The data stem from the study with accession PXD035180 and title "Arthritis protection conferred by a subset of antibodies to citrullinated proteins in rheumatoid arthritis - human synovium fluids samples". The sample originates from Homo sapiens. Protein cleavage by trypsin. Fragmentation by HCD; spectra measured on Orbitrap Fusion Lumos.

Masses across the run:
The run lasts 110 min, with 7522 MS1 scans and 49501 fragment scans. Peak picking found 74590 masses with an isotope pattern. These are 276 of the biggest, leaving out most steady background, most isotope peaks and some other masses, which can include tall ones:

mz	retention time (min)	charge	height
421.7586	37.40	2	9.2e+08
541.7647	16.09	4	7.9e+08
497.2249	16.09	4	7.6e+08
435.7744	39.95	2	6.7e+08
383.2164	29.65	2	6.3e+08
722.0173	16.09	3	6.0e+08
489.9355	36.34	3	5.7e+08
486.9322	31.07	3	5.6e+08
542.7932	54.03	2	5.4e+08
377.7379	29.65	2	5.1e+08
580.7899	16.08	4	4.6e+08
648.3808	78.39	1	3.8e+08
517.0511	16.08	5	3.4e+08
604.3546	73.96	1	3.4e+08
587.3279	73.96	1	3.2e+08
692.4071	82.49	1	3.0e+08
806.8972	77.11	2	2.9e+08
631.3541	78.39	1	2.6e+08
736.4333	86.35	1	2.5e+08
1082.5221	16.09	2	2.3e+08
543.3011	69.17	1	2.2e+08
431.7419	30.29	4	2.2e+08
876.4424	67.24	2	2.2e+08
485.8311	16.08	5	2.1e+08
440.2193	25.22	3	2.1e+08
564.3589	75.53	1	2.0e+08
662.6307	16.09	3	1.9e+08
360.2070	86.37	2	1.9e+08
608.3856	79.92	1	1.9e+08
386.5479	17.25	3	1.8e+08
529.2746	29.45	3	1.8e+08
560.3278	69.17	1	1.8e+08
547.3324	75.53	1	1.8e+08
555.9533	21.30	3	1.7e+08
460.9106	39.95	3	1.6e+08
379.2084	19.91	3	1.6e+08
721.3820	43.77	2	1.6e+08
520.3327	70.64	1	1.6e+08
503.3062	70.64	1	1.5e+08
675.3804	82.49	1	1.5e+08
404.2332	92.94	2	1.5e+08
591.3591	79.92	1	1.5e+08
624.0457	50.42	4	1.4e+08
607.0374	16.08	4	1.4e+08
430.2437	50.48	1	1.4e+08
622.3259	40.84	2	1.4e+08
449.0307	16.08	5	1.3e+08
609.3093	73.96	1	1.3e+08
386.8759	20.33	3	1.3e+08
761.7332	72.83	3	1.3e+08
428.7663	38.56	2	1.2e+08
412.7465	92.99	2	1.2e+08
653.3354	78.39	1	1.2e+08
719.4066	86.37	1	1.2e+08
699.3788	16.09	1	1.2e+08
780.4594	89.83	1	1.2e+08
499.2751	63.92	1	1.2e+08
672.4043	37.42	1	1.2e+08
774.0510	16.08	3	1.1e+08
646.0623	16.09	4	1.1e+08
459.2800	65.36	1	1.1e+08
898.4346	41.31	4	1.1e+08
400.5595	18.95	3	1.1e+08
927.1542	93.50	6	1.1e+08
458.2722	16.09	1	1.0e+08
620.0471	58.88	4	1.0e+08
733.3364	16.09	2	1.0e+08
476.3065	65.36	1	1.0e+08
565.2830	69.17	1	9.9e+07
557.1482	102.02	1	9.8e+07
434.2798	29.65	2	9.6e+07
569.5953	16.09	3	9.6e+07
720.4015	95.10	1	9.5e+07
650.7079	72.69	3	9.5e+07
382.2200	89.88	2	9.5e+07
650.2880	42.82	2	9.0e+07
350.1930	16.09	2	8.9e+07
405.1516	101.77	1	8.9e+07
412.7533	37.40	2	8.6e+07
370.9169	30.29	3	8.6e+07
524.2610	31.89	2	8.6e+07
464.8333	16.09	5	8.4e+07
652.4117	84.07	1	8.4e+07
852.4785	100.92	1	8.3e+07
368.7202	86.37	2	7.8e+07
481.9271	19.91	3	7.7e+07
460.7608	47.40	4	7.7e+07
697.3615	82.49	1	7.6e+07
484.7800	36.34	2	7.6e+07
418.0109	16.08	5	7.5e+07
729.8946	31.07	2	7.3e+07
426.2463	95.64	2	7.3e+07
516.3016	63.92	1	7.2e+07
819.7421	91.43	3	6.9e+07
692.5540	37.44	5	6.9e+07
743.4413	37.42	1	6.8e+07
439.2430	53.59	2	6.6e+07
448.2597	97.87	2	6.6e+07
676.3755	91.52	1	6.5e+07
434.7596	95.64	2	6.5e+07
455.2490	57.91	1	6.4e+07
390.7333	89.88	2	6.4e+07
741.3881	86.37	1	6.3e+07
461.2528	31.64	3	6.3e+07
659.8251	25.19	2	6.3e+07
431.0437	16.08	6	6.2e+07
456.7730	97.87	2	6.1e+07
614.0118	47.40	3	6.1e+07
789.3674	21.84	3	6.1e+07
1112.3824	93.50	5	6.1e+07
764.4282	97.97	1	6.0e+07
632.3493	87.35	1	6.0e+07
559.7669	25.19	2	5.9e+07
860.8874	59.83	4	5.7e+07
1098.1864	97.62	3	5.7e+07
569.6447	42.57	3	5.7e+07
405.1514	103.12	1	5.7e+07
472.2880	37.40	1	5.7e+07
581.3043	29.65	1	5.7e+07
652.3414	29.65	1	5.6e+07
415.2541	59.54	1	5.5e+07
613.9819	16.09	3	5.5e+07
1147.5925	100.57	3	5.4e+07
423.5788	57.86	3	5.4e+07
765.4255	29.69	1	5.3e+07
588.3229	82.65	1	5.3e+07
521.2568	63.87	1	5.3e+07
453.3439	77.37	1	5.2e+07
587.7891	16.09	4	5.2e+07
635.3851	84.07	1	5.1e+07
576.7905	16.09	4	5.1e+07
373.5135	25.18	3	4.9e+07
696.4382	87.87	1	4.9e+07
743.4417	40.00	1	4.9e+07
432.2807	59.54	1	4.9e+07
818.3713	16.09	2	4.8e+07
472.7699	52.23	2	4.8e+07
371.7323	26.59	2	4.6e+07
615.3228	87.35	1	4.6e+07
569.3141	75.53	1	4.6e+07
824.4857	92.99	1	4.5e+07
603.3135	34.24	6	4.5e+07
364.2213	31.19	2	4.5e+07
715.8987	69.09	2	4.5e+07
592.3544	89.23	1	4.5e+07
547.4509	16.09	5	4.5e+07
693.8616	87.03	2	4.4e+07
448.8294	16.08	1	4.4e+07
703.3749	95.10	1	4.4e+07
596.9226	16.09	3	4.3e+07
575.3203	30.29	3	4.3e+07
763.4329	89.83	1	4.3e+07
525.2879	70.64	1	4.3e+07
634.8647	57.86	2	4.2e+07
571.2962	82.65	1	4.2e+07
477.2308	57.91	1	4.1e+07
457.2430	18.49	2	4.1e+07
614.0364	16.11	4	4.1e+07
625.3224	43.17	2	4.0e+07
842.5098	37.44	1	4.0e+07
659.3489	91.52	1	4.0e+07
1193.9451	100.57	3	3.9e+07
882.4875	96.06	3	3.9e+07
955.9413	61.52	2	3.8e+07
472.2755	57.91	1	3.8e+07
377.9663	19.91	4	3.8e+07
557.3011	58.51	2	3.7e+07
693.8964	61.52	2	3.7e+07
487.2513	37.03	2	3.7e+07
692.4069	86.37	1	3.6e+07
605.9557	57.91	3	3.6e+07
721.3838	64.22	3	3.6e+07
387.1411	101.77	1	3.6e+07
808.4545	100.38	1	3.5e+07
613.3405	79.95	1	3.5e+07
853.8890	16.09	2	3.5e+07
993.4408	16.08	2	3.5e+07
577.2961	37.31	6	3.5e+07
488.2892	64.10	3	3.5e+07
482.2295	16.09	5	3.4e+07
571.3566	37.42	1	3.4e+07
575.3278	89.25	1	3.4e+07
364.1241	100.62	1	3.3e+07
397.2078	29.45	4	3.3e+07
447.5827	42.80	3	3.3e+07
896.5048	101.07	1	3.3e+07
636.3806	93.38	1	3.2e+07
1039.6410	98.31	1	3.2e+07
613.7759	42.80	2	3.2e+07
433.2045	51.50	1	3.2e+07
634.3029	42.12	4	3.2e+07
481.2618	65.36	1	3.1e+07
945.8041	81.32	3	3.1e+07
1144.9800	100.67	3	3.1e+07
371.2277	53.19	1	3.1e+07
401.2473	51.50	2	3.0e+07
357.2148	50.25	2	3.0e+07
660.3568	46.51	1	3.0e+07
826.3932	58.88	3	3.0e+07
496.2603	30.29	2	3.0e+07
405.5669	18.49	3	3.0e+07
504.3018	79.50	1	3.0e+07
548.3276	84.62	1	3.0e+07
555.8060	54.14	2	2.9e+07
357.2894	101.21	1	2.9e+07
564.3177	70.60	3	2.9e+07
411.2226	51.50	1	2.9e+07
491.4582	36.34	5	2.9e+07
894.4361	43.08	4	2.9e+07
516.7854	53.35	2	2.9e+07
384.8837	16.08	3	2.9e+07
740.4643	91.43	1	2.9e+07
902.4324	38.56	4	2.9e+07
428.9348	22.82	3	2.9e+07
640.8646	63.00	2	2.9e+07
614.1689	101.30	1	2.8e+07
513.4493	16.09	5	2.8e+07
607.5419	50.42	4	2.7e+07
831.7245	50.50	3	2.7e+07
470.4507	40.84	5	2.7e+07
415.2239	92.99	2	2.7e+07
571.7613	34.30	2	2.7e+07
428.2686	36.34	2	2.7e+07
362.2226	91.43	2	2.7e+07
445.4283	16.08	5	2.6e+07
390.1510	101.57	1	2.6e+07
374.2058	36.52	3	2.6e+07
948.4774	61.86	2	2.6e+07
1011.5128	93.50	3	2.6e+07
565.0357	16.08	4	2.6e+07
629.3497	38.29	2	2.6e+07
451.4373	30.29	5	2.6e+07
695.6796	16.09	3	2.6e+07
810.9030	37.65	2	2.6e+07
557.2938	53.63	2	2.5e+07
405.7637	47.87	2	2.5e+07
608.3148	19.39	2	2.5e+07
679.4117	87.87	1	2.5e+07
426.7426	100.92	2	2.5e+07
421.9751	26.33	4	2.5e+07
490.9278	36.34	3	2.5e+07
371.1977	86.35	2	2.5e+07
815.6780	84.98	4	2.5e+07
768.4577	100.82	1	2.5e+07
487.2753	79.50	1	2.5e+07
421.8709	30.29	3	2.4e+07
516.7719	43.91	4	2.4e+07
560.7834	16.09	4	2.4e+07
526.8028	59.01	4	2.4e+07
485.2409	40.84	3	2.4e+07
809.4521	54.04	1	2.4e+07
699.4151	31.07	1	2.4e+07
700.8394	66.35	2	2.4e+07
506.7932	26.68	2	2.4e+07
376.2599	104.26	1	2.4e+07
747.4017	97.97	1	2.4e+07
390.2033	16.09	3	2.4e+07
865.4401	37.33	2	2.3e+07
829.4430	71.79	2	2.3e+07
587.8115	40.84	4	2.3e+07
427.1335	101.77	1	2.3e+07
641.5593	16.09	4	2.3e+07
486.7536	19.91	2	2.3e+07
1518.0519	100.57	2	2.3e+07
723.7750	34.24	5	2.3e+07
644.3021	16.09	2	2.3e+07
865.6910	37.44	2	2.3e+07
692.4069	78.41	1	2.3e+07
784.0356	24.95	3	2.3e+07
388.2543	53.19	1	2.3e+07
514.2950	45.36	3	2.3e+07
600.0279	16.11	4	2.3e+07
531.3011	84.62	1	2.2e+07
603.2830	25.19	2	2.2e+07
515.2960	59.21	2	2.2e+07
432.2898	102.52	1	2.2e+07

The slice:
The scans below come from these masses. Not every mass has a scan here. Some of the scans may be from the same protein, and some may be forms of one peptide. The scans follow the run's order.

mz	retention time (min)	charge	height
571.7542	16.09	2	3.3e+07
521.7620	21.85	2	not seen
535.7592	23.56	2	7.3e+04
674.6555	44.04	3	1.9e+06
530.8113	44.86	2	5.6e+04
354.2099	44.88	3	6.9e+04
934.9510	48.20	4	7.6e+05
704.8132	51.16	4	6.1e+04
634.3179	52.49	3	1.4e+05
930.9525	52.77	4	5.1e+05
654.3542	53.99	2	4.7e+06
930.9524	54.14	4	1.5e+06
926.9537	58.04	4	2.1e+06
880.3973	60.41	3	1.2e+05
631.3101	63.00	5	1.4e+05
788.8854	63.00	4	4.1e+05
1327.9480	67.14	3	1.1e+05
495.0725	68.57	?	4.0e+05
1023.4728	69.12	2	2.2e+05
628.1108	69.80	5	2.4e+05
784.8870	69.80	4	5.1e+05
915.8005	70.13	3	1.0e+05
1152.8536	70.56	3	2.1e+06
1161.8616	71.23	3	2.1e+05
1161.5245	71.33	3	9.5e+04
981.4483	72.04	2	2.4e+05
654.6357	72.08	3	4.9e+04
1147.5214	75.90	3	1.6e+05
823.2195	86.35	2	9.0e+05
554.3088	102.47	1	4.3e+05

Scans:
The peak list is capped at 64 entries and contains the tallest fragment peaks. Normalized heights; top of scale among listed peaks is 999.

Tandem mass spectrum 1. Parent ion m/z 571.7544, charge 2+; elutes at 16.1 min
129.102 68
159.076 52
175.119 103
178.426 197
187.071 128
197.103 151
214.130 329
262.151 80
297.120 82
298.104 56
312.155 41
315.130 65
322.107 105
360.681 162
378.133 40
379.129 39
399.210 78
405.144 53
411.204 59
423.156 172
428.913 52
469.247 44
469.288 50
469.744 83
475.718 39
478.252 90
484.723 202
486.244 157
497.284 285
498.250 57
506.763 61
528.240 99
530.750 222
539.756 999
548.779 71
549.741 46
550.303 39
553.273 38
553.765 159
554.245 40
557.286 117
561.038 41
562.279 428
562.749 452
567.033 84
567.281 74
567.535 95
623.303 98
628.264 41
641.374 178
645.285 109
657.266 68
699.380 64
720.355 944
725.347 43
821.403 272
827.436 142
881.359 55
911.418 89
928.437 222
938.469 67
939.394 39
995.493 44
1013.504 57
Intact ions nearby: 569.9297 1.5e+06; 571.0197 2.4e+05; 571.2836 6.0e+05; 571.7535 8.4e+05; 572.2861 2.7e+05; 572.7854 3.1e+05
Assignment: SSM(+15.99)TPHSHSR
P(correct): 0.99
Ions assigned:
175.119	y1
262.151	y2
399.210	y3
486.244	y4
623.303	y5
312.155	y5²⁺
720.355	y6
360.681	y6²⁺
821.403	y7
411.204	y7²⁺
484.723	y8²⁺
528.240	y9²⁺
322.107	b3
423.156	b4
657.266	b6
881.359	b8
475.718	y8-H2O²⁺
405.144	b4-H2O
539.756	prec-CH4SO²⁺
562.749	prec-H2O²⁺

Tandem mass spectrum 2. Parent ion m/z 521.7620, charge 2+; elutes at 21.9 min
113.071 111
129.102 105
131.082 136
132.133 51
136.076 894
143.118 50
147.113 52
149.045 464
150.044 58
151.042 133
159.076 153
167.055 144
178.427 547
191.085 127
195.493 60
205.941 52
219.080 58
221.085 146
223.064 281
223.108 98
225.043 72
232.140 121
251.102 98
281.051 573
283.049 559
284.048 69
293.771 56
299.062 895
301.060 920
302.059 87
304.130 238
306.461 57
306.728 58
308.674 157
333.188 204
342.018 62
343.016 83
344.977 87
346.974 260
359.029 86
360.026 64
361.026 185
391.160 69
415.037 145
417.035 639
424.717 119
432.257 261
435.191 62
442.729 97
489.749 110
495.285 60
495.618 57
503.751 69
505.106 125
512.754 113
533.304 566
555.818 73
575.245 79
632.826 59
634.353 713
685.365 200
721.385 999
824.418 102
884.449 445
Assignment: GTYSTTVTGR
P(correct): 0.99
Ions assigned:
232.140	y2
333.188	y3
432.257	y4
533.304	y5
634.353	y6
721.385	y7
884.449	y8
442.729	y8²⁺
159.076	b2
308.674	y6-H2O²⁺
304.130	b3-H2O
391.160	b4-H2O
131.082	a2
512.754	prec-H2O²⁺
136.076	Imm-Y

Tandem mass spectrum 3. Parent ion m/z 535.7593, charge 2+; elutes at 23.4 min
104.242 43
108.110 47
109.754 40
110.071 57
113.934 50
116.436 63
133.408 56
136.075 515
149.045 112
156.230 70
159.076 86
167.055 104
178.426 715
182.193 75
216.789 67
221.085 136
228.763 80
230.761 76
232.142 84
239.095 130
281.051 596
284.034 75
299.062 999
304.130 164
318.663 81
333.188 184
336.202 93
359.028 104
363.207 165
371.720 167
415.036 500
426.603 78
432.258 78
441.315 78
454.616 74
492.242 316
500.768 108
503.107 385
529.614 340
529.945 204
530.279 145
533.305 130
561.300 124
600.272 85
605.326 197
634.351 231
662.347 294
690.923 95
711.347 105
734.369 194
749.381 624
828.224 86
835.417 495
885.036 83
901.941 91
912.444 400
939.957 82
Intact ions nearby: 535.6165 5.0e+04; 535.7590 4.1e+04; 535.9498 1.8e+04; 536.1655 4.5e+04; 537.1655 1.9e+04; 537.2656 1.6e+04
Assignment: GTYS(+27.99)TTVTGR
P(correct): 0.35
Alternative assignments: GTYSTT(+27.99)VTGR [0.25]; GTYST(+27.99)TVTGR [0.25]
Too few site-determining ions to place the modification firmly.
Ions assigned, assuming the first:
232.142	y2
333.188	y3
432.258	y4
533.305	y5
634.351	y6
749.381	y7
912.444	y8
159.076	b2
304.130	b3-H2O
136.075	Imm-Y

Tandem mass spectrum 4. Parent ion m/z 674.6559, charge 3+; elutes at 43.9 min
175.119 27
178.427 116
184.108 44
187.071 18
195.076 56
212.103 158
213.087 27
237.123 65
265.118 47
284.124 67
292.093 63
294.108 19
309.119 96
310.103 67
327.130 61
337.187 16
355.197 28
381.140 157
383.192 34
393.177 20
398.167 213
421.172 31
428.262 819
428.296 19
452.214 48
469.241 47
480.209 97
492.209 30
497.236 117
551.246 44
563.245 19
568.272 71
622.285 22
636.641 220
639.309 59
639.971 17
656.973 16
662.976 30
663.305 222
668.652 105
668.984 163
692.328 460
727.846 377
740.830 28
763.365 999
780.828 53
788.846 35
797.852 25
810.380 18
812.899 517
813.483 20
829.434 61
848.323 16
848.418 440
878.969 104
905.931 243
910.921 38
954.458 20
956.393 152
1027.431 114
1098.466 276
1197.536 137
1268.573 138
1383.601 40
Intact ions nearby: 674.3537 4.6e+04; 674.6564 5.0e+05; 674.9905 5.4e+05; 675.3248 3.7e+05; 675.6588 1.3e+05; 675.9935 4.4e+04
Assignment: NPDAVAAPYC(+57.02)YTRDPGVR
P(correct): 0.99
Ions assigned:
175.119	y1
428.262	y4
692.328	y11²⁺
727.846	y12²⁺
763.365	y13²⁺
812.899	y14²⁺
848.418	y15²⁺
905.931	y16²⁺
954.458	y17²⁺
636.641	y17³⁺
212.103	b2
327.130	b3
398.167	b4
497.236	b5
568.272	b6
639.309	b7
797.852	b14²⁺
195.076	b2-NH3
309.119	b3-H2O
310.103	b3-NH3
381.140	b4-NH3
480.209	b5-NH3
551.246	b6-NH3
622.285	b7-NH3
788.846	b14-H2O²⁺
184.108	a2
469.241	a5
668.652	prec-H2O³⁺
668.984	prec-NH3³⁺
187.071	internal-DA
213.087	internal-PD
237.123	internal-YT-CO
265.118	internal-YT
284.124	internal-PDA
383.192	internal-PDAV

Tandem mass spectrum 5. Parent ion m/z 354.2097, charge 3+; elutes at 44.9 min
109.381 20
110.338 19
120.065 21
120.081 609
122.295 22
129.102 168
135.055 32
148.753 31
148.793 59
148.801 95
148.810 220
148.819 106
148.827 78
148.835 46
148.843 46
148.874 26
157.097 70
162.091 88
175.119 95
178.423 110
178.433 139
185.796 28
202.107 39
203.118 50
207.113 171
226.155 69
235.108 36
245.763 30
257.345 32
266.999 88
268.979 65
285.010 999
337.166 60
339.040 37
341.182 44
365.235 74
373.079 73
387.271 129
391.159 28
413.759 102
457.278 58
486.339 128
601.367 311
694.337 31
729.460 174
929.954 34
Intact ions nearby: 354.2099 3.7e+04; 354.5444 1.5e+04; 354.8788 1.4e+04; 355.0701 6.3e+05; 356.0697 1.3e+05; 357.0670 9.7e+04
Assignment: FSPKDVLVR
P(correct): 0.99
Ions assigned:
175.119	y1
387.271	y3
486.339	y4
601.367	y5
729.460	y6
365.235	y6²⁺
413.759	y7²⁺
457.278	y8²⁺
235.108	b2
207.113	a2
341.182	internal-PKD
120.081	Imm-F

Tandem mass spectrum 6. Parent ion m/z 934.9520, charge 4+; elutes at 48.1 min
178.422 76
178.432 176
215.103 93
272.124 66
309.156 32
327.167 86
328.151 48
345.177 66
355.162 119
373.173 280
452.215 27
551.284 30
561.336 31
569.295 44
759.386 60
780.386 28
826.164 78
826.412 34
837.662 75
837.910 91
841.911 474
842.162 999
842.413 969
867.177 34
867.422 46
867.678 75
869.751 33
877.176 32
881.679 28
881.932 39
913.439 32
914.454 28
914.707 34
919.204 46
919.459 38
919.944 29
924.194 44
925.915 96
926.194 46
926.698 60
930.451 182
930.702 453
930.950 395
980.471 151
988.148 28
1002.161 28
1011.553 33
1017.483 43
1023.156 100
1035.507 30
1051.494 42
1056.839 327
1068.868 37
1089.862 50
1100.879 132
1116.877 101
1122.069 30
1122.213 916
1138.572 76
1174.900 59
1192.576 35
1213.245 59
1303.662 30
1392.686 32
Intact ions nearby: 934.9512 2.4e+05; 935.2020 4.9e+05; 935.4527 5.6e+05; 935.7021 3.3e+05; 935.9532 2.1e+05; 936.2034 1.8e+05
Assignment: VDGTPVTQGM(+15.99)ETTQPSKQSNNKYM(+15.99)ASSYLTLTAR
P(correct): 0.90
Ions assigned:
561.336	y5
1011.553	y9
1392.686	y12
1138.572	y20²⁺
759.386	y20³⁺
1303.662	y23²⁺
980.471	y26³⁺
1023.156	y27³⁺
1056.839	y28³⁺
1089.862	y29³⁺
1122.213	y30³⁺
867.177	y31⁴⁺
1174.900	y32³⁺
1213.245	y33³⁺
215.103	b2
272.124	b3
373.173	b4
569.295	b6
355.162	b4-H2O
452.215	b5-H2O
551.284	b6-H2O
780.386	b8-H2O
345.177	a4
930.451	prec-H2O⁴⁺
930.702	prec-NH3⁴⁺
309.156	internal-TQP-H2O
327.167	internal-TQP
867.422	y31⁴⁺ iso1
867.678	y31⁴⁺ iso2
930.950	prec-NH3⁴⁺ iso1

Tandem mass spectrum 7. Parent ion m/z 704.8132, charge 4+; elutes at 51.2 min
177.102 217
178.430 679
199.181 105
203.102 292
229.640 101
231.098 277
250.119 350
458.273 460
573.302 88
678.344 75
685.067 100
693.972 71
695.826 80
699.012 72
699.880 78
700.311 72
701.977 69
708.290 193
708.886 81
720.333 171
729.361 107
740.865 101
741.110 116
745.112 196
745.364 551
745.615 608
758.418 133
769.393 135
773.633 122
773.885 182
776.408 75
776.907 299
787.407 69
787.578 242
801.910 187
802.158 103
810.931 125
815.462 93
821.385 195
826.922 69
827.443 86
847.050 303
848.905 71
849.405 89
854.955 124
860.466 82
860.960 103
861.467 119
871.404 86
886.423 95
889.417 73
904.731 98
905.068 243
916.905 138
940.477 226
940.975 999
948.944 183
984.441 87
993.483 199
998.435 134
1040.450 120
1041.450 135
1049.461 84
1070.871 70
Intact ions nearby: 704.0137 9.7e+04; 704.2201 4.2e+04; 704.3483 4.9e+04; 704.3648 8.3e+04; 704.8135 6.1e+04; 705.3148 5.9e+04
Assignment: NYC(+57.02)RNPDAEIRPWC(+57.02)YTM(+15.99)DPSVR
P(correct): 0.90
Ions assigned:
458.273	y4
229.640	y4²⁺
573.302	y5
720.333	y6
821.385	y7
984.441	y8
848.905	y13²⁺
948.944	y15²⁺
847.050	y20³⁺
708.290	b5
916.905	b14²⁺
998.435	b15²⁺
1040.450	b16-NH3²⁺
250.119	a2
700.311	prec-H2O⁴⁺
849.405	y13²⁺ iso1

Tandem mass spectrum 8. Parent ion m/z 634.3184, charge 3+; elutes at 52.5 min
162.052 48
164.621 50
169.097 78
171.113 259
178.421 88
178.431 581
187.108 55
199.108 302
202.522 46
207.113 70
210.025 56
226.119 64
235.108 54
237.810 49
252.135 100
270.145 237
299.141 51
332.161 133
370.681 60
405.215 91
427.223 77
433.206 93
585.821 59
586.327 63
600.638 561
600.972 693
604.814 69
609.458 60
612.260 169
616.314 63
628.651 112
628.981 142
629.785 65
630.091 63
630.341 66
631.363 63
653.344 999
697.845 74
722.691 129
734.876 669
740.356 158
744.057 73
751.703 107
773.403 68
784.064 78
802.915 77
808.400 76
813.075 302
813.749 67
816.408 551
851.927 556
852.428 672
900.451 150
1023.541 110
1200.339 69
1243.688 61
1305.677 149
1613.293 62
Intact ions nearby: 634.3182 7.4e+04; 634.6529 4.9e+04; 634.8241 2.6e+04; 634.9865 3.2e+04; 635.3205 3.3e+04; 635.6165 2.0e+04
Assignment: TPAYYPNAGLIKNYC(+57.02)R
P(correct): 0.99
Ions assigned:
612.260	y4
740.356	y5
370.681	y5²⁺
427.223	y6²⁺
1023.541	y8
604.814	y10²⁺
1305.677	y11
653.344	y11²⁺
734.876	y12²⁺
816.408	y13²⁺
851.927	y14²⁺
900.451	y15²⁺
600.638	y15³⁺
199.108	b2
270.145	b3
433.206	b4
252.135	b3-H2O
171.113	a2
405.215	a4
628.651	prec-NH3³⁺
169.097	internal-PA
207.113	internal-AY-CO
235.108	internal-AY
332.161	internal-PAY
600.972	y15³⁺ iso1
628.981	prec-NH3³⁺ iso1
852.428	y14²⁺ iso1

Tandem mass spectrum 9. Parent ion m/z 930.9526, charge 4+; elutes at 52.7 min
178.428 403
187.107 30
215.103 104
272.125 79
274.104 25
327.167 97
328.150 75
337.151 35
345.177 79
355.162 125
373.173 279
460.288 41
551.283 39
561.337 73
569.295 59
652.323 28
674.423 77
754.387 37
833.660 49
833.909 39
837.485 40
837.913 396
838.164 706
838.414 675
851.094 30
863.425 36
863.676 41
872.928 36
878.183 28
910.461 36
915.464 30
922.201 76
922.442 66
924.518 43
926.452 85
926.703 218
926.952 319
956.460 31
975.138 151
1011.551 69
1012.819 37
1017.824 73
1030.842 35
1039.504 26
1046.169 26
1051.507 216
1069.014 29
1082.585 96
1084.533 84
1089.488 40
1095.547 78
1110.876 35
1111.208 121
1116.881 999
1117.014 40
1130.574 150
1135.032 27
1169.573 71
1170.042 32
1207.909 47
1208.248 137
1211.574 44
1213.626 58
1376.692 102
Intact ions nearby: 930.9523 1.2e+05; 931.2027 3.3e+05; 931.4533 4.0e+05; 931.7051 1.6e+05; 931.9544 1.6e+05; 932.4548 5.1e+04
Relative to scan 6, this peptide measures about 16.00 Da lighter. Shared peaks include scan 6's b2, b3, b4, b6, y5 and y9. Shifted by that mass, divided by the ion's charge: scan 6's y12 to 1376.692, y20²⁺ to 1130.574, y26³⁺ to 975.138, y27³⁺ to 1017.824, y28³⁺ to 1051.507.
Assignment: VDGTPVTQGM(+15.99)ETTQPSKQSNNKYMASSYLTLTAR
P(correct): 0.99
Ions assigned:
460.288	y4
561.337	y5
674.423	y6
837.485	y7
924.518	y8
1011.551	y9
1082.585	y10
1213.626	y11
1376.692	y12
910.461	y16²⁺
1130.574	y20²⁺
975.138	y26³⁺
1017.824	y27³⁺
1051.507	y28³⁺
1084.533	y29³⁺
1116.881	y30³⁺
1169.573	y32³⁺
1207.909	y33³⁺
215.103	b2
272.125	b3
373.173	b4
569.295	b6
355.162	b4-H2O
551.283	b6-H2O
187.107	a2
345.177	a4
926.452	prec-H2O⁴⁺
926.703	prec-NH3⁴⁺
274.104	internal-DGT
327.167	internal-TQP
926.952	prec-NH3⁴⁺ iso1
1208.248	y33³⁺ iso1

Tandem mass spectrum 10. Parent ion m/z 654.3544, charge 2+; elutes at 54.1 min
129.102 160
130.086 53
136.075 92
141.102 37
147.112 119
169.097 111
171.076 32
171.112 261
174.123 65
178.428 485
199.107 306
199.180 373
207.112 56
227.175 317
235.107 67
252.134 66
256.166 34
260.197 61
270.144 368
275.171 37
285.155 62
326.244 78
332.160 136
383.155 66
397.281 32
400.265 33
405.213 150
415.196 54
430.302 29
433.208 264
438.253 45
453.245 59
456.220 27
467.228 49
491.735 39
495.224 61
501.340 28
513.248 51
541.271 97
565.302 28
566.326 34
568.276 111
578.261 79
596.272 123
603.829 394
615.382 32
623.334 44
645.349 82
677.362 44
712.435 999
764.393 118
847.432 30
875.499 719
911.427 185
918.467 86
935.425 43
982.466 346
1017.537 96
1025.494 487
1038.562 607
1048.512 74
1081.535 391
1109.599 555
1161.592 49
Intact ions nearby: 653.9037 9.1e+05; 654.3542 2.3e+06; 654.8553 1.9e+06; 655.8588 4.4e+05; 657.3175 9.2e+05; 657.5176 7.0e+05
Against scan 8, this peptide measures about 593.24 Da lighter. Shared peaks include that scan's b2, b3 and b4. Moved by the same mass, divided by the ion's charge: scan 8's y5 to 147.112 (y1 here), y8 to 430.302 (y4 here), y11 to 712.435 (y7 here), y12²⁺ to 438.253 (y8²⁺ here), y15²⁺ to 603.829 (y11²⁺ here).
Assignment: TPAYYPNAGLIK
P(correct): 0.99
Ions assigned:
147.112	y1
260.197	y2
430.302	y4
501.340	y5
615.382	y6
712.435	y7
875.499	y8
438.253	y8²⁺
1038.562	y9
1109.599	y10
603.829	y11²⁺
199.107	b2
270.144	b3
433.208	b4
596.272	b5
935.425	b9
1048.512	b10
1161.592	b11
129.102	y1-H2O
130.086	y1-NH3
252.134	b3-H2O
415.196	b4-H2O
578.261	b5-H2O
171.112	a2
405.213	a4
568.276	a5
645.349	prec-H2O²⁺
141.102	internal-PA-CO
169.097	internal-PA
199.180	internal-LI-CO
207.112	internal-AY-CO
227.175	internal-LI
235.107	internal-AY
332.160	internal-PAY
453.245	internal-PNAGL
495.224	internal-PAYY
566.326	internal-PNAGLI
136.075	Imm-Y

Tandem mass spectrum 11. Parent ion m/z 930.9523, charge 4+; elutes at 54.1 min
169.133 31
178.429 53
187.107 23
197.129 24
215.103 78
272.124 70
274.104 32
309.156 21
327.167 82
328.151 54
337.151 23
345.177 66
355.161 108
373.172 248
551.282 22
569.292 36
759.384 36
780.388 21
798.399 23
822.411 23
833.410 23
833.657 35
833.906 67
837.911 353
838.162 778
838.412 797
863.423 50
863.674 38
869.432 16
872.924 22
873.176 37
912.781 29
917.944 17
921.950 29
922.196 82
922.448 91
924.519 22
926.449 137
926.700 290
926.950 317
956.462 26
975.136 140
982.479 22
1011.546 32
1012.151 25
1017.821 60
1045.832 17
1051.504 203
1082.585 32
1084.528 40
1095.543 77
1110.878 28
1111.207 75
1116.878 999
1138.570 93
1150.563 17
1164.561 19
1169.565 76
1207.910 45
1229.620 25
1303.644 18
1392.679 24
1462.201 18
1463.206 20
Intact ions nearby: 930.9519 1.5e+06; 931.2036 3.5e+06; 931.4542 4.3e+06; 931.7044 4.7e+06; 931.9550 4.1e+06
The same precursor as scan 9. A modification may sit on another residue here, which would move the fragments between the two sites. Recurring here: scan 9's y10, y26³⁺, y27³⁺, y28³⁺, y29³⁺, y30³⁺, y32³⁺ and y33³⁺.
Assignment: VDGTPVTQGMETTQPSKQSNNKYM(+15.99)ASSYLTLTAR
P(correct): 0.90
Ions assigned:
924.519	y8
1011.546	y9
1082.585	y10
1229.620	y11
1392.679	y12
982.479	y17²⁺
1138.570	y20²⁺
759.384	y20³⁺
1303.644	y23²⁺
869.432	y23³⁺
1462.201	y26²⁺
975.136	y26³⁺
1017.821	y27³⁺
1051.504	y28³⁺
1084.528	y29³⁺
1116.878	y30³⁺
1150.563	y31³⁺
1169.565	y32³⁺
1207.910	y33³⁺
215.103	b2
272.124	b3
373.172	b4
569.292	b6
798.399	b8
355.161	b4-H2O
551.282	b6-H2O
780.388	b8-H2O
187.107	a2
345.177	a4
926.449	prec-H2O⁴⁺
926.700	prec-NH3⁴⁺
169.133	internal-PV-CO
197.129	internal-PV
274.104	internal-DGT
309.156	internal-TQP-H2O
327.167	internal-TQP
926.950	prec-NH3⁴⁺ iso1

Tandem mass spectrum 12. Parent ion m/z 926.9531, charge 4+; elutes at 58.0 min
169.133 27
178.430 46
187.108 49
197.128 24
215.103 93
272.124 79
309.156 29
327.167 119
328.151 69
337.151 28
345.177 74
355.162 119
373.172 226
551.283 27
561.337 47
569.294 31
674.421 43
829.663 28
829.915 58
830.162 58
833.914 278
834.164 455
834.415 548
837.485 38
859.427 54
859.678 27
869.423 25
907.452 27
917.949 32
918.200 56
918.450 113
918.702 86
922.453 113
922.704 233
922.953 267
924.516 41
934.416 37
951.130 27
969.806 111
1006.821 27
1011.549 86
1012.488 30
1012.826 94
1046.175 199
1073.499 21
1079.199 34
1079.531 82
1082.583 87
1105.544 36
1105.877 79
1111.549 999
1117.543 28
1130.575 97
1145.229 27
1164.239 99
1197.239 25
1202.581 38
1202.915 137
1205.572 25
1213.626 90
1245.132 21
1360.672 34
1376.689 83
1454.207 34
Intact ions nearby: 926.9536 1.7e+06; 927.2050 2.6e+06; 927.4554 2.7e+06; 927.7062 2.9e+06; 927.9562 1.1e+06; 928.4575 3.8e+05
Compared with scan 11, the neutral mass is about 16.00 Da lighter. The peaks in common include that scan's b2, b3, b4, b6, y8, y9 and y10. Shifted by that mass, divided by the ion's charge: that scan's y11 to 1213.626, y12 to 1376.689, y20²⁺ to 1130.575, y26²⁺ to 1454.207, y26³⁺ to 969.806.
Assignment: VDGTPVTQGMETTQPSKQSNNKYMASSYLTLTAR
P(correct): 0.99
Ions assigned:
561.337	y5
674.421	y6
837.485	y7
924.516	y8
1011.549	y9
1082.583	y10
1213.626	y11
1376.689	y12
1130.575	y20²⁺
1245.132	y22²⁺
1454.207	y26²⁺
969.806	y26³⁺
1012.488	y27³⁺
1046.175	y28³⁺
1079.199	y29³⁺
1111.549	y30³⁺
1145.229	y31³⁺
1164.239	y32³⁺
1202.581	y33³⁺
215.103	b2
272.124	b3
373.172	b4
569.294	b6
355.162	b4-H2O
551.283	b6-H2O
187.108	a2
345.177	a4
922.453	prec-H2O⁴⁺
922.704	prec-NH3⁴⁺
169.133	internal-PV-CO
197.128	internal-PV
309.156	internal-TQP-H2O
327.167	internal-TQP
922.953	prec-NH3⁴⁺ iso1
1012.826	y27³⁺ iso1
1079.531	y29³⁺ iso1
1202.915	y33³⁺ iso1

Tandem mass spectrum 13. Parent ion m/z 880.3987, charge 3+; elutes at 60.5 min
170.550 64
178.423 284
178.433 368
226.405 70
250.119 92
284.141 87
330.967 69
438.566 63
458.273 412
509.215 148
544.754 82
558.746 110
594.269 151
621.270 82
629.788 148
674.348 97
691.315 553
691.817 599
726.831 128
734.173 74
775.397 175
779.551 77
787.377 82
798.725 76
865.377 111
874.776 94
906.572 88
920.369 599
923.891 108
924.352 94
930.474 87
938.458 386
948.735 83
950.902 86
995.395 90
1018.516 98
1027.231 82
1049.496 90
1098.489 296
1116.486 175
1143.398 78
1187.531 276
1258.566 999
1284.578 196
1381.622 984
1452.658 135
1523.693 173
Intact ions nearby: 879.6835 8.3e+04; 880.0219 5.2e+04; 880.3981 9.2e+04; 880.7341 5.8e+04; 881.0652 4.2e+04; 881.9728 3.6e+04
Assignment: NYC(+57.02)RNPDPVAAPWC(+57.02)YTTDPSVR
P(correct): 0.99
Ions assigned:
458.273	y4
674.348	y6
775.397	y7
938.458	y8
1098.489	y9
1284.578	y10
1381.622	y11
691.315	y11²⁺
1452.658	y12
726.831	y12²⁺
1523.693	y13
920.369	b7
509.215	b8²⁺
1116.486	b9
558.746	b9²⁺
1187.531	b10
594.269	b10²⁺
1258.566	b11
629.788	b11²⁺
621.270	b11-NH3²⁺
923.891	b15-H2O²⁺
250.119	a2
284.141	internal-PW
691.817	y11²⁺ iso1

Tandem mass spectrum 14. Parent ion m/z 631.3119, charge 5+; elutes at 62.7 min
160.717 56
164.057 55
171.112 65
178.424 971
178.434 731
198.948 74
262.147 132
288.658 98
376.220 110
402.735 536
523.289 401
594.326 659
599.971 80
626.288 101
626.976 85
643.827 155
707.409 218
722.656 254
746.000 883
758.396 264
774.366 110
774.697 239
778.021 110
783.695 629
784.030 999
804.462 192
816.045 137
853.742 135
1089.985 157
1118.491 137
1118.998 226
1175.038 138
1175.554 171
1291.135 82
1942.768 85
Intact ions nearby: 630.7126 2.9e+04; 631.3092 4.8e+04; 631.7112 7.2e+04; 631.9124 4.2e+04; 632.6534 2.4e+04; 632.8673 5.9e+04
Assignment: VAAEDWKKGDTFSC(+57.02)M(+15.99)VGHEALPLAFTQK
P(correct): 0.90
Ions assigned:
376.220	y3
523.289	y4
262.147	y4²⁺
594.326	y5
707.409	y6
804.462	y7
402.735	y7²⁺
171.112	b2
1118.491	b20²⁺
746.000	b20³⁺
1175.038	b21²⁺
783.695	b21³⁺
816.045	b22³⁺
853.742	b23³⁺
288.658	y5-H2O²⁺
784.030	b21³⁺ iso1
1118.998	b20²⁺ iso1

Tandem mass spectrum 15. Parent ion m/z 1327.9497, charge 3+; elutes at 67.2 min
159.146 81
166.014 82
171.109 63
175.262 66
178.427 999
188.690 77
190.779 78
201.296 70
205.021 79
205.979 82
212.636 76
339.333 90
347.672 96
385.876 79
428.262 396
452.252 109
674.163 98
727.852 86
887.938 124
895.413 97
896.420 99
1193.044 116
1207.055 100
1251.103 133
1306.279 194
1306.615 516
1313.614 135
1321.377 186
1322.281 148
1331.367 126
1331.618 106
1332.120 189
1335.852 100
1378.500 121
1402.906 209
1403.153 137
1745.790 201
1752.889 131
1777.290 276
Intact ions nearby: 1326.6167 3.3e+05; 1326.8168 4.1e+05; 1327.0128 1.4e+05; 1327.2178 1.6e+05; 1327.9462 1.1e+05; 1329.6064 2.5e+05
Assignment: TPEYYPNAGLIM(+15.99)NYC(+57.02)RNPDAVAAPYC(+57.02)YTRDPGVR selected as M+1
P(correct): 0.55
Ions assigned:
428.262	y4
727.852	y12²⁺
1745.790	y30²⁺
1777.290	b30²⁺
1306.279	prec-CH4SO³⁺
1306.615	prec-CH4SO³⁺ iso1

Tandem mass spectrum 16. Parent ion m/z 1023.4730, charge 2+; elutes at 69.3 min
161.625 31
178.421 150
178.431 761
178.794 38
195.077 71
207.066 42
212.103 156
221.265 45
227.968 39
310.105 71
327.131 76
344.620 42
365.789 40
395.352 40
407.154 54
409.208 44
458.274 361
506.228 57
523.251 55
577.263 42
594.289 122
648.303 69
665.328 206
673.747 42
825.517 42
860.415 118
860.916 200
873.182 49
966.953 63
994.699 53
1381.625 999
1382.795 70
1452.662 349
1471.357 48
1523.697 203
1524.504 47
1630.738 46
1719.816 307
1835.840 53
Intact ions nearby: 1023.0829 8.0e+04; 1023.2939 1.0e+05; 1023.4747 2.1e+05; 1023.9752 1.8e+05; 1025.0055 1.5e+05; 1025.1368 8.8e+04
Relative to scan 13, the neutral mass is about 593.24 Da lighter. Recurring here: scan 13's y4, y11, y12 and y13. Shifted by that mass: that scan's b7 to 327.131 (b3 here), b9 to 523.251 (b5 here), b10 to 594.289 (b6 here), b11 to 665.328 (b7 here).
Assignment: NPDPVAAPWC(+57.02)YTTDPSVR
P(correct): 0.90
Ions assigned:
458.274	y4
1381.625	y11
1452.662	y12
1523.697	y13
1719.816	y15
860.415	y15²⁺
212.103	b2
327.131	b3
523.251	b5
594.289	b6
665.328	b7
195.077	b2-NH3
310.105	b3-NH3
407.154	b4-NH3
506.228	b5-NH3
577.263	b6-NH3
648.303	b7-NH3
409.208	internal-PDPV
860.916	y15²⁺ iso1

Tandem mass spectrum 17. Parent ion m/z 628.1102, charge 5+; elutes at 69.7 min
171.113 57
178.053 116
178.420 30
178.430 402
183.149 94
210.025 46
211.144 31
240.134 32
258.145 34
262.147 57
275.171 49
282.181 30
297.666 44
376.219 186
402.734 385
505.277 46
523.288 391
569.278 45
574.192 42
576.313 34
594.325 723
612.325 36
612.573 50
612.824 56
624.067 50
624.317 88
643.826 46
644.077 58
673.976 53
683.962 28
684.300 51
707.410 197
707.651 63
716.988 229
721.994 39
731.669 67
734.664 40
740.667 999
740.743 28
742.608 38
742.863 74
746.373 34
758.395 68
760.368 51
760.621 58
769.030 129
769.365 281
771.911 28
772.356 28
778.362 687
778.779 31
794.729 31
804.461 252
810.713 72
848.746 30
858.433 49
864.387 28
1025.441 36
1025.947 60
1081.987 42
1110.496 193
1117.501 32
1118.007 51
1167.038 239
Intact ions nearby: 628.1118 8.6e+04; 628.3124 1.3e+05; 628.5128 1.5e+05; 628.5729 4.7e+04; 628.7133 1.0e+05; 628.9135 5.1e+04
Compared with scan 14, the neutral mass is about 16.01 Da lighter. Shared peaks include scan 14's b2, y3, y4, y4²⁺, y5, y6, y7 and y7²⁺. Shifted by that mass, divided by the ion's charge: that scan's b20²⁺ to 1110.496, b20³⁺ to 740.667, b21²⁺ to 1167.038, b21³⁺ to 778.362, b22³⁺ to 810.713.
Assignment: VAAEDWKKGDTFSC(+57.02)MVGHEALPLAFTQK
P(correct): 0.90
Ions assigned:
275.171	y2
376.219	y3
523.288	y4
262.147	y4²⁺
594.325	y5
297.666	y5²⁺
707.410	y6
804.461	y7
402.734	y7²⁺
171.113	b2
673.976	b18³⁺
716.988	b19³⁺
1110.496	b20²⁺
740.667	b20³⁺
1167.038	b21²⁺
778.362	b21³⁺
810.713	b22³⁺
258.145	y2-NH3
505.277	y4-H2O
576.313	y5-H2O
183.149	internal-LP-CO
211.144	internal-LP
282.181	internal-ALP

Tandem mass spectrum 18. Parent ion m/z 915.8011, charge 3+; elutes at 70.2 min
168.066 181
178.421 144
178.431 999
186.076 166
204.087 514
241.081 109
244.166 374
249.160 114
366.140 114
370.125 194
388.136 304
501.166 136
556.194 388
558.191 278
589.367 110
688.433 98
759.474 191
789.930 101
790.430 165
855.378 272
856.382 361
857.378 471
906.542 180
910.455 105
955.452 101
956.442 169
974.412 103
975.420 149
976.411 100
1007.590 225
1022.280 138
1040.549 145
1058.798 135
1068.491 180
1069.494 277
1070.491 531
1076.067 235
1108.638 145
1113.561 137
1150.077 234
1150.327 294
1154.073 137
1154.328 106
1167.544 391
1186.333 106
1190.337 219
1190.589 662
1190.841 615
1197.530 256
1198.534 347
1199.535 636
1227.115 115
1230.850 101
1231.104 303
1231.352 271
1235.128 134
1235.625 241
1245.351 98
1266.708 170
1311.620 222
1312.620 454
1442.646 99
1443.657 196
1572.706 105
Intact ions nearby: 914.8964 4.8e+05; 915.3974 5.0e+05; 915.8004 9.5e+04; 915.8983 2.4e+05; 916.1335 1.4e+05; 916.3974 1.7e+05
Assignment: YLTW(+31.99)ASRQEPSQGTTTFAVTSILR
P(correct): 0.35
Ions assigned:
589.367	y5
688.433	y6
759.474	y7
906.542	y8
1007.590	y9
1108.638	y10
1266.708	y12
789.930	y15²⁺
1235.128	y22²⁺
1167.544	b9
249.160	a2
790.430	y15²⁺ iso1
1235.625	y22²⁺ iso1

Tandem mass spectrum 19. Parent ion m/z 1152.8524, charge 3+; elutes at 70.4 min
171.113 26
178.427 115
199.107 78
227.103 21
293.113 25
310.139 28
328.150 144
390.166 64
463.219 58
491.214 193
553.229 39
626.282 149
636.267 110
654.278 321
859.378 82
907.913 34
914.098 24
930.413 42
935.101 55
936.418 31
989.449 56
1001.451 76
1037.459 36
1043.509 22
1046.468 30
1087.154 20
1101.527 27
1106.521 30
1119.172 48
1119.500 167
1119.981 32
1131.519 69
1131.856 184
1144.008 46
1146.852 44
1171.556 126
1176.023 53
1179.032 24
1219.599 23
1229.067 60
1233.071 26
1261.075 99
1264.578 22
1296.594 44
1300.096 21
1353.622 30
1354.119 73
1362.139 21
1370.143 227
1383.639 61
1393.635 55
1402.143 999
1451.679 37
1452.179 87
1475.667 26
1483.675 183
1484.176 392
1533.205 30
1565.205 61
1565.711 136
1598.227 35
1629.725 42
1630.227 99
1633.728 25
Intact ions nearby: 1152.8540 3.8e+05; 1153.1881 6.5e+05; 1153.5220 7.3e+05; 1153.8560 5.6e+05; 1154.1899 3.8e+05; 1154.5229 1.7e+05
Assignment: TPEYYPNAGLIM(+15.99)NYC(+57.02)RNPDAVAAPYC(+57.02)YTR
P(correct): 0.99
Ions assigned:
859.378	y6
930.413	y7
1001.451	y8
1171.556	y10
1383.639	y12
1176.023	y19²⁺
1261.075	y21²⁺
1296.594	y22²⁺
1353.622	y23²⁺
1402.143	y24²⁺
1483.675	y25²⁺
1565.205	y26²⁺
1629.725	y27²⁺
1119.172	y28³⁺
199.107	b2
328.150	b3
491.214	b4
654.278	b5
936.418	b8
1106.521	b10
1219.599	b11
1037.459	b17²⁺
1370.143	y24-CH4SO²⁺
1393.635	y24-NH3²⁺
1451.679	y25-CH4SO²⁺
1533.205	y26-CH4SO²⁺
310.139	b3-H2O
636.267	b5-H2O
171.113	a2
463.219	a4
626.282	a5
1131.519	prec-CH4SO³⁺
1146.852	prec-H2O³⁺
227.103	internal-PE
293.113	internal-EY
390.166	internal-PEY
553.229	internal-PEYY
1119.500	y28³⁺ iso1
1131.856	prec-CH4SO³⁺ iso1
1354.119	y23²⁺ iso1
1452.179	y25-CH4SO²⁺ iso1
1484.176	y25²⁺ iso1
1565.711	y26²⁺ iso1
1630.227	y27²⁺ iso1

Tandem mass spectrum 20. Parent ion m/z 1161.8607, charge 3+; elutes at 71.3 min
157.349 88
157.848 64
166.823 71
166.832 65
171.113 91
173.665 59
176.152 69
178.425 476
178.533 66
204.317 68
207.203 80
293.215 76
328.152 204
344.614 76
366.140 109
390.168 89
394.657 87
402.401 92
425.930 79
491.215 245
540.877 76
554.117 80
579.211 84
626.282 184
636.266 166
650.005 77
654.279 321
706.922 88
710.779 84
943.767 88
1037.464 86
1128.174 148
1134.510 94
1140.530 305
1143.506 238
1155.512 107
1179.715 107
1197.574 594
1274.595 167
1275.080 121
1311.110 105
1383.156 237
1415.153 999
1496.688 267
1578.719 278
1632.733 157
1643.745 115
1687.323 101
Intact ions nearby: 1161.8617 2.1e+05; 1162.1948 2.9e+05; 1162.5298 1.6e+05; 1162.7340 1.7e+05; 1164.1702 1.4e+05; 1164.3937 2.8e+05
Assignment: TPEYYPNAGLIM(+15.99)NYC(+57.02)RNPDPVAAPYC(+57.02)YTR selected as M+1
P(correct): 0.60
Ions assigned:
1197.574	y10
1415.153	y24²⁺
1496.688	y25²⁺
328.152	b3
491.215	b4
654.279	b5
1643.745	b14
1037.464	b17²⁺
1143.506	b19²⁺
1383.156	y24-CH4SO²⁺
636.266	b5-H2O
171.113	a2
626.282	a5
390.168	internal-PEY

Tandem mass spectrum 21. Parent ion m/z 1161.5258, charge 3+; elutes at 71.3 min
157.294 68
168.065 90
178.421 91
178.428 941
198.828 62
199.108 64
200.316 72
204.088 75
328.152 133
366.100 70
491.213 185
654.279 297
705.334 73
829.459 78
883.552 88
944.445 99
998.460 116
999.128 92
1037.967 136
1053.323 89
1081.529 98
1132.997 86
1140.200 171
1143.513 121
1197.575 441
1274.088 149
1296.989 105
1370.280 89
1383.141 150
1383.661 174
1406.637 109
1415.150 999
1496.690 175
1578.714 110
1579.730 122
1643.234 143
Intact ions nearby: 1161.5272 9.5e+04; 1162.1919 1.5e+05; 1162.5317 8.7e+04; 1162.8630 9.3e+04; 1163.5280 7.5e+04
Assignment: TPEYYPNAGLIM(+15.99)NYC(+57.02)RNPDPVAAPYC(+57.02)YTR
P(correct): 0.90
Ions assigned:
1197.575	y10
705.334	y12²⁺
1274.088	y21²⁺
1415.150	y24²⁺
1496.690	y25²⁺
199.108	b2
328.152	b3
491.213	b4
654.279	b5
1143.513	b19²⁺
1406.637	y24-NH3²⁺
1140.200	prec-CH4SO³⁺

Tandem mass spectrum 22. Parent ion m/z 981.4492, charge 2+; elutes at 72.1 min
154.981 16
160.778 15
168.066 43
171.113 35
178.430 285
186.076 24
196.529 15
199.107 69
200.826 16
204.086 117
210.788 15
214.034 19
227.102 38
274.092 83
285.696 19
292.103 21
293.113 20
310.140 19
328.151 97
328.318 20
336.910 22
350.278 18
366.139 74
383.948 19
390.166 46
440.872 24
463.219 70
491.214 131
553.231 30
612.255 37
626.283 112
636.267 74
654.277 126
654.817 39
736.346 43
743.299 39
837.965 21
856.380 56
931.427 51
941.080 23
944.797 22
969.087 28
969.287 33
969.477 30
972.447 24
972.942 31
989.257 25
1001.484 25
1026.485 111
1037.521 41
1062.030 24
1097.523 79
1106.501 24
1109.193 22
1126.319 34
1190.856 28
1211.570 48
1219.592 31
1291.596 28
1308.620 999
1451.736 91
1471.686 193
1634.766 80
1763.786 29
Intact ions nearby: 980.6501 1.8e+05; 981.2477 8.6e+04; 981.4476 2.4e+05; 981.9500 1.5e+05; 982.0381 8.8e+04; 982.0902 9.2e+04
Relative to scan 19, this peptide measures about 1494.65 Da lighter. Shared peaks include scan 19's b2, b3, b4, b5 and b11. Moved by the same mass, divided by the ion's charge: scan 19's y24²⁺ to 654.817 (y11²⁺ here), y25²⁺ to 736.346 (y12²⁺ here).
Assignment: TPEYYPNAGLIMNYC(+57.02)R
P(correct): 0.99
Ions assigned:
612.255	y4
743.299	y5
856.380	y6
969.477	y7
1026.485	y8
1097.523	y9
1211.570	y10
1308.620	y11
654.817	y11²⁺
1471.686	y12
736.346	y12²⁺
1634.766	y13
1763.786	y14
199.107	b2
328.151	b3
491.214	b4
654.277	b5
1219.592	b11
1291.596	y11-NH3
310.140	b3-H2O
636.267	b5-H2O
171.113	a2
463.219	a4
626.283	a5
972.447	prec-H2O²⁺
972.942	prec-NH3²⁺
227.102	internal-PE
293.113	internal-EY
390.166	internal-PEY
553.231	internal-PEYY

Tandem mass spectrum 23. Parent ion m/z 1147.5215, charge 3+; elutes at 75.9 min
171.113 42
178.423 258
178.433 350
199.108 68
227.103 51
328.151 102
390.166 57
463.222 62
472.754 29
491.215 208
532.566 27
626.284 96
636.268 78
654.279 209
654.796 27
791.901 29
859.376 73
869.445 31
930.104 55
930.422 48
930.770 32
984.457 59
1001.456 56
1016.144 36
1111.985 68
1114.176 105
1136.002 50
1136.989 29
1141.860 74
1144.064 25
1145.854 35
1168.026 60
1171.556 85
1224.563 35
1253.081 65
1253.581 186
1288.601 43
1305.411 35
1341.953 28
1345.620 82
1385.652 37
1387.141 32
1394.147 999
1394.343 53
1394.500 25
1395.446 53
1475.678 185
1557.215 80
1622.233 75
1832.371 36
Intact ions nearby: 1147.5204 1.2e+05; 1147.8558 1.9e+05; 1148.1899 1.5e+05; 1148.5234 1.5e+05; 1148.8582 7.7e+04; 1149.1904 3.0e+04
Relative to scan 19, the neutral mass is about 15.99 Da lighter. Shared peaks include that scan's b2, b3, b4, b5, y6, y7, y8 and y10. Shifted by that mass, divided by the ion's charge: scan 19's y19²⁺ to 1168.026, y21²⁺ to 1253.081, y22²⁺ to 1288.601, y23²⁺ to 1345.620, y24²⁺ to 1394.147.
Assignment: TPEYYPNAGLIMNYC(+57.02)RNPDAVAAPYC(+57.02)YTR
P(correct): 0.90
Ions assigned:
859.376	y6
930.422	y7
1001.456	y8
1171.556	y10
1168.026	y19²⁺
1224.563	y20²⁺
1253.081	y21²⁺
1288.601	y22²⁺
1345.620	y23²⁺
1394.147	y24²⁺
1475.678	y25²⁺
1557.215	y26²⁺
199.108	b2
328.151	b3
491.215	b4
654.279	b5
636.268	b5-H2O
171.113	a2
463.222	a4
626.284	a5
1141.860	prec-NH3³⁺
227.103	internal-PE
390.166	internal-PEY
1253.581	y21²⁺ iso1

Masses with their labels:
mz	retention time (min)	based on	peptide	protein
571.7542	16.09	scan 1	SSM(+15.99)TPHSHSR	LPA
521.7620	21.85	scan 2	GTYSTTVTGR	LPA
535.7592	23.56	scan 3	GTYS(+27.99)TTVTGR (site uncertain)	LPA
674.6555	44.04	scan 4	NPDAVAAPYC(+57.02)YTRDPGVR	LPA
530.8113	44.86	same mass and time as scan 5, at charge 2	FSPKDVLVR	IGHA1 (or a close relative)
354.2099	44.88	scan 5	FSPKDVLVR	IGHA1 (or a close relative)
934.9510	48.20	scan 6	VDGTPVTQGM(+15.99)ETTQPSKQSNNKYM(+15.99)ASSYLTLTAR	-
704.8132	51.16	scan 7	NYC(+57.02)RNPDAEIRPWC(+57.02)YTM(+15.99)DPSVR	LPA
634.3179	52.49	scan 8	TPAYYPNAGLIKNYC(+57.02)R	LPA
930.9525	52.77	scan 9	VDGTPVTQGM(+15.99)ETTQPSKQSNNKYMASSYLTLTAR	-
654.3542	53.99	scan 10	TPAYYPNAGLIK	LPA
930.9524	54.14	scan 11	VDGTPVTQGMETTQPSKQSNNKYM(+15.99)ASSYLTLTAR	-
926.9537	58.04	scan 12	VDGTPVTQGMETTQPSKQSNNKYMASSYLTLTAR	-
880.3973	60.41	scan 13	NYC(+57.02)RNPDPVAAPWC(+57.02)YTTDPSVR	LPA
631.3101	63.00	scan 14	VAAEDWKKGDTFSC(+57.02)M(+15.99)VGHEALPLAFTQK	IGHA1
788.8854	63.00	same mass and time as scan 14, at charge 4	VAAEDWKKGDTFSC(+57.02)M(+15.99)VGHEALPLAFTQK	IGHA1
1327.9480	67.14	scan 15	TPEYYPNAGLIM(+15.99)NYC(+57.02)RNPDAVAAPYC(+57.02)YTRDPGVR selected as M+1 (uncertain)	LPA, if the peptide is right
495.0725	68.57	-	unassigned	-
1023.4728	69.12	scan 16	NPDPVAAPWC(+57.02)YTTDPSVR	LPA
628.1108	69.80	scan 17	VAAEDWKKGDTFSC(+57.02)MVGHEALPLAFTQK	IGHA1
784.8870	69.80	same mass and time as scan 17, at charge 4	VAAEDWKKGDTFSC(+57.02)MVGHEALPLAFTQK	IGHA1
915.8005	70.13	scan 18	YLTW(+31.99)ASRQEPSQGTTTFAVTSILR (only a guess)	IGHA1, if the peptide is right
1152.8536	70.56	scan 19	TPEYYPNAGLIM(+15.99)NYC(+57.02)RNPDAVAAPYC(+57.02)YTR	LPA
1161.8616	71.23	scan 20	TPEYYPNAGLIM(+15.99)NYC(+57.02)RNPDPVAAPYC(+57.02)YTR selected as M+1 (uncertain)	LPA, if the peptide is right
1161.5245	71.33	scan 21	TPEYYPNAGLIM(+15.99)NYC(+57.02)RNPDPVAAPYC(+57.02)YTR	LPA
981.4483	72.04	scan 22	TPEYYPNAGLIMNYC(+57.02)R	LPA
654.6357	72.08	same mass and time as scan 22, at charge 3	TPEYYPNAGLIMNYC(+57.02)R	LPA
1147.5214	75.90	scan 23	TPEYYPNAGLIMNYC(+57.02)RNPDAVAAPYC(+57.02)YTR	LPA
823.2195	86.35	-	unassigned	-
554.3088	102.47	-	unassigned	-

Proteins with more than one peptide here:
- Scans 1, 2, 3, 4, 7, 8, 10, 13, 16, 19, 21, 22 and 23: 11 peptides of Apolipoprotein(a) (LPA, P08519). These scans cover residues 38-47, 79-96, 167-205, 861-889, 975-1008 and 1101-1122 of its 2040 residues. Scans 15 and 20 may belong here too.
- Scans 5, 14 and 17: 2 peptides of Immunoglobulin heavy constant alpha 1 (IGHA1, P01876). These scans cover residues 255-263 and 300-327 of its 398 residues. 1 of the peptides could also come from a close relative. Scan 18 may belong here too.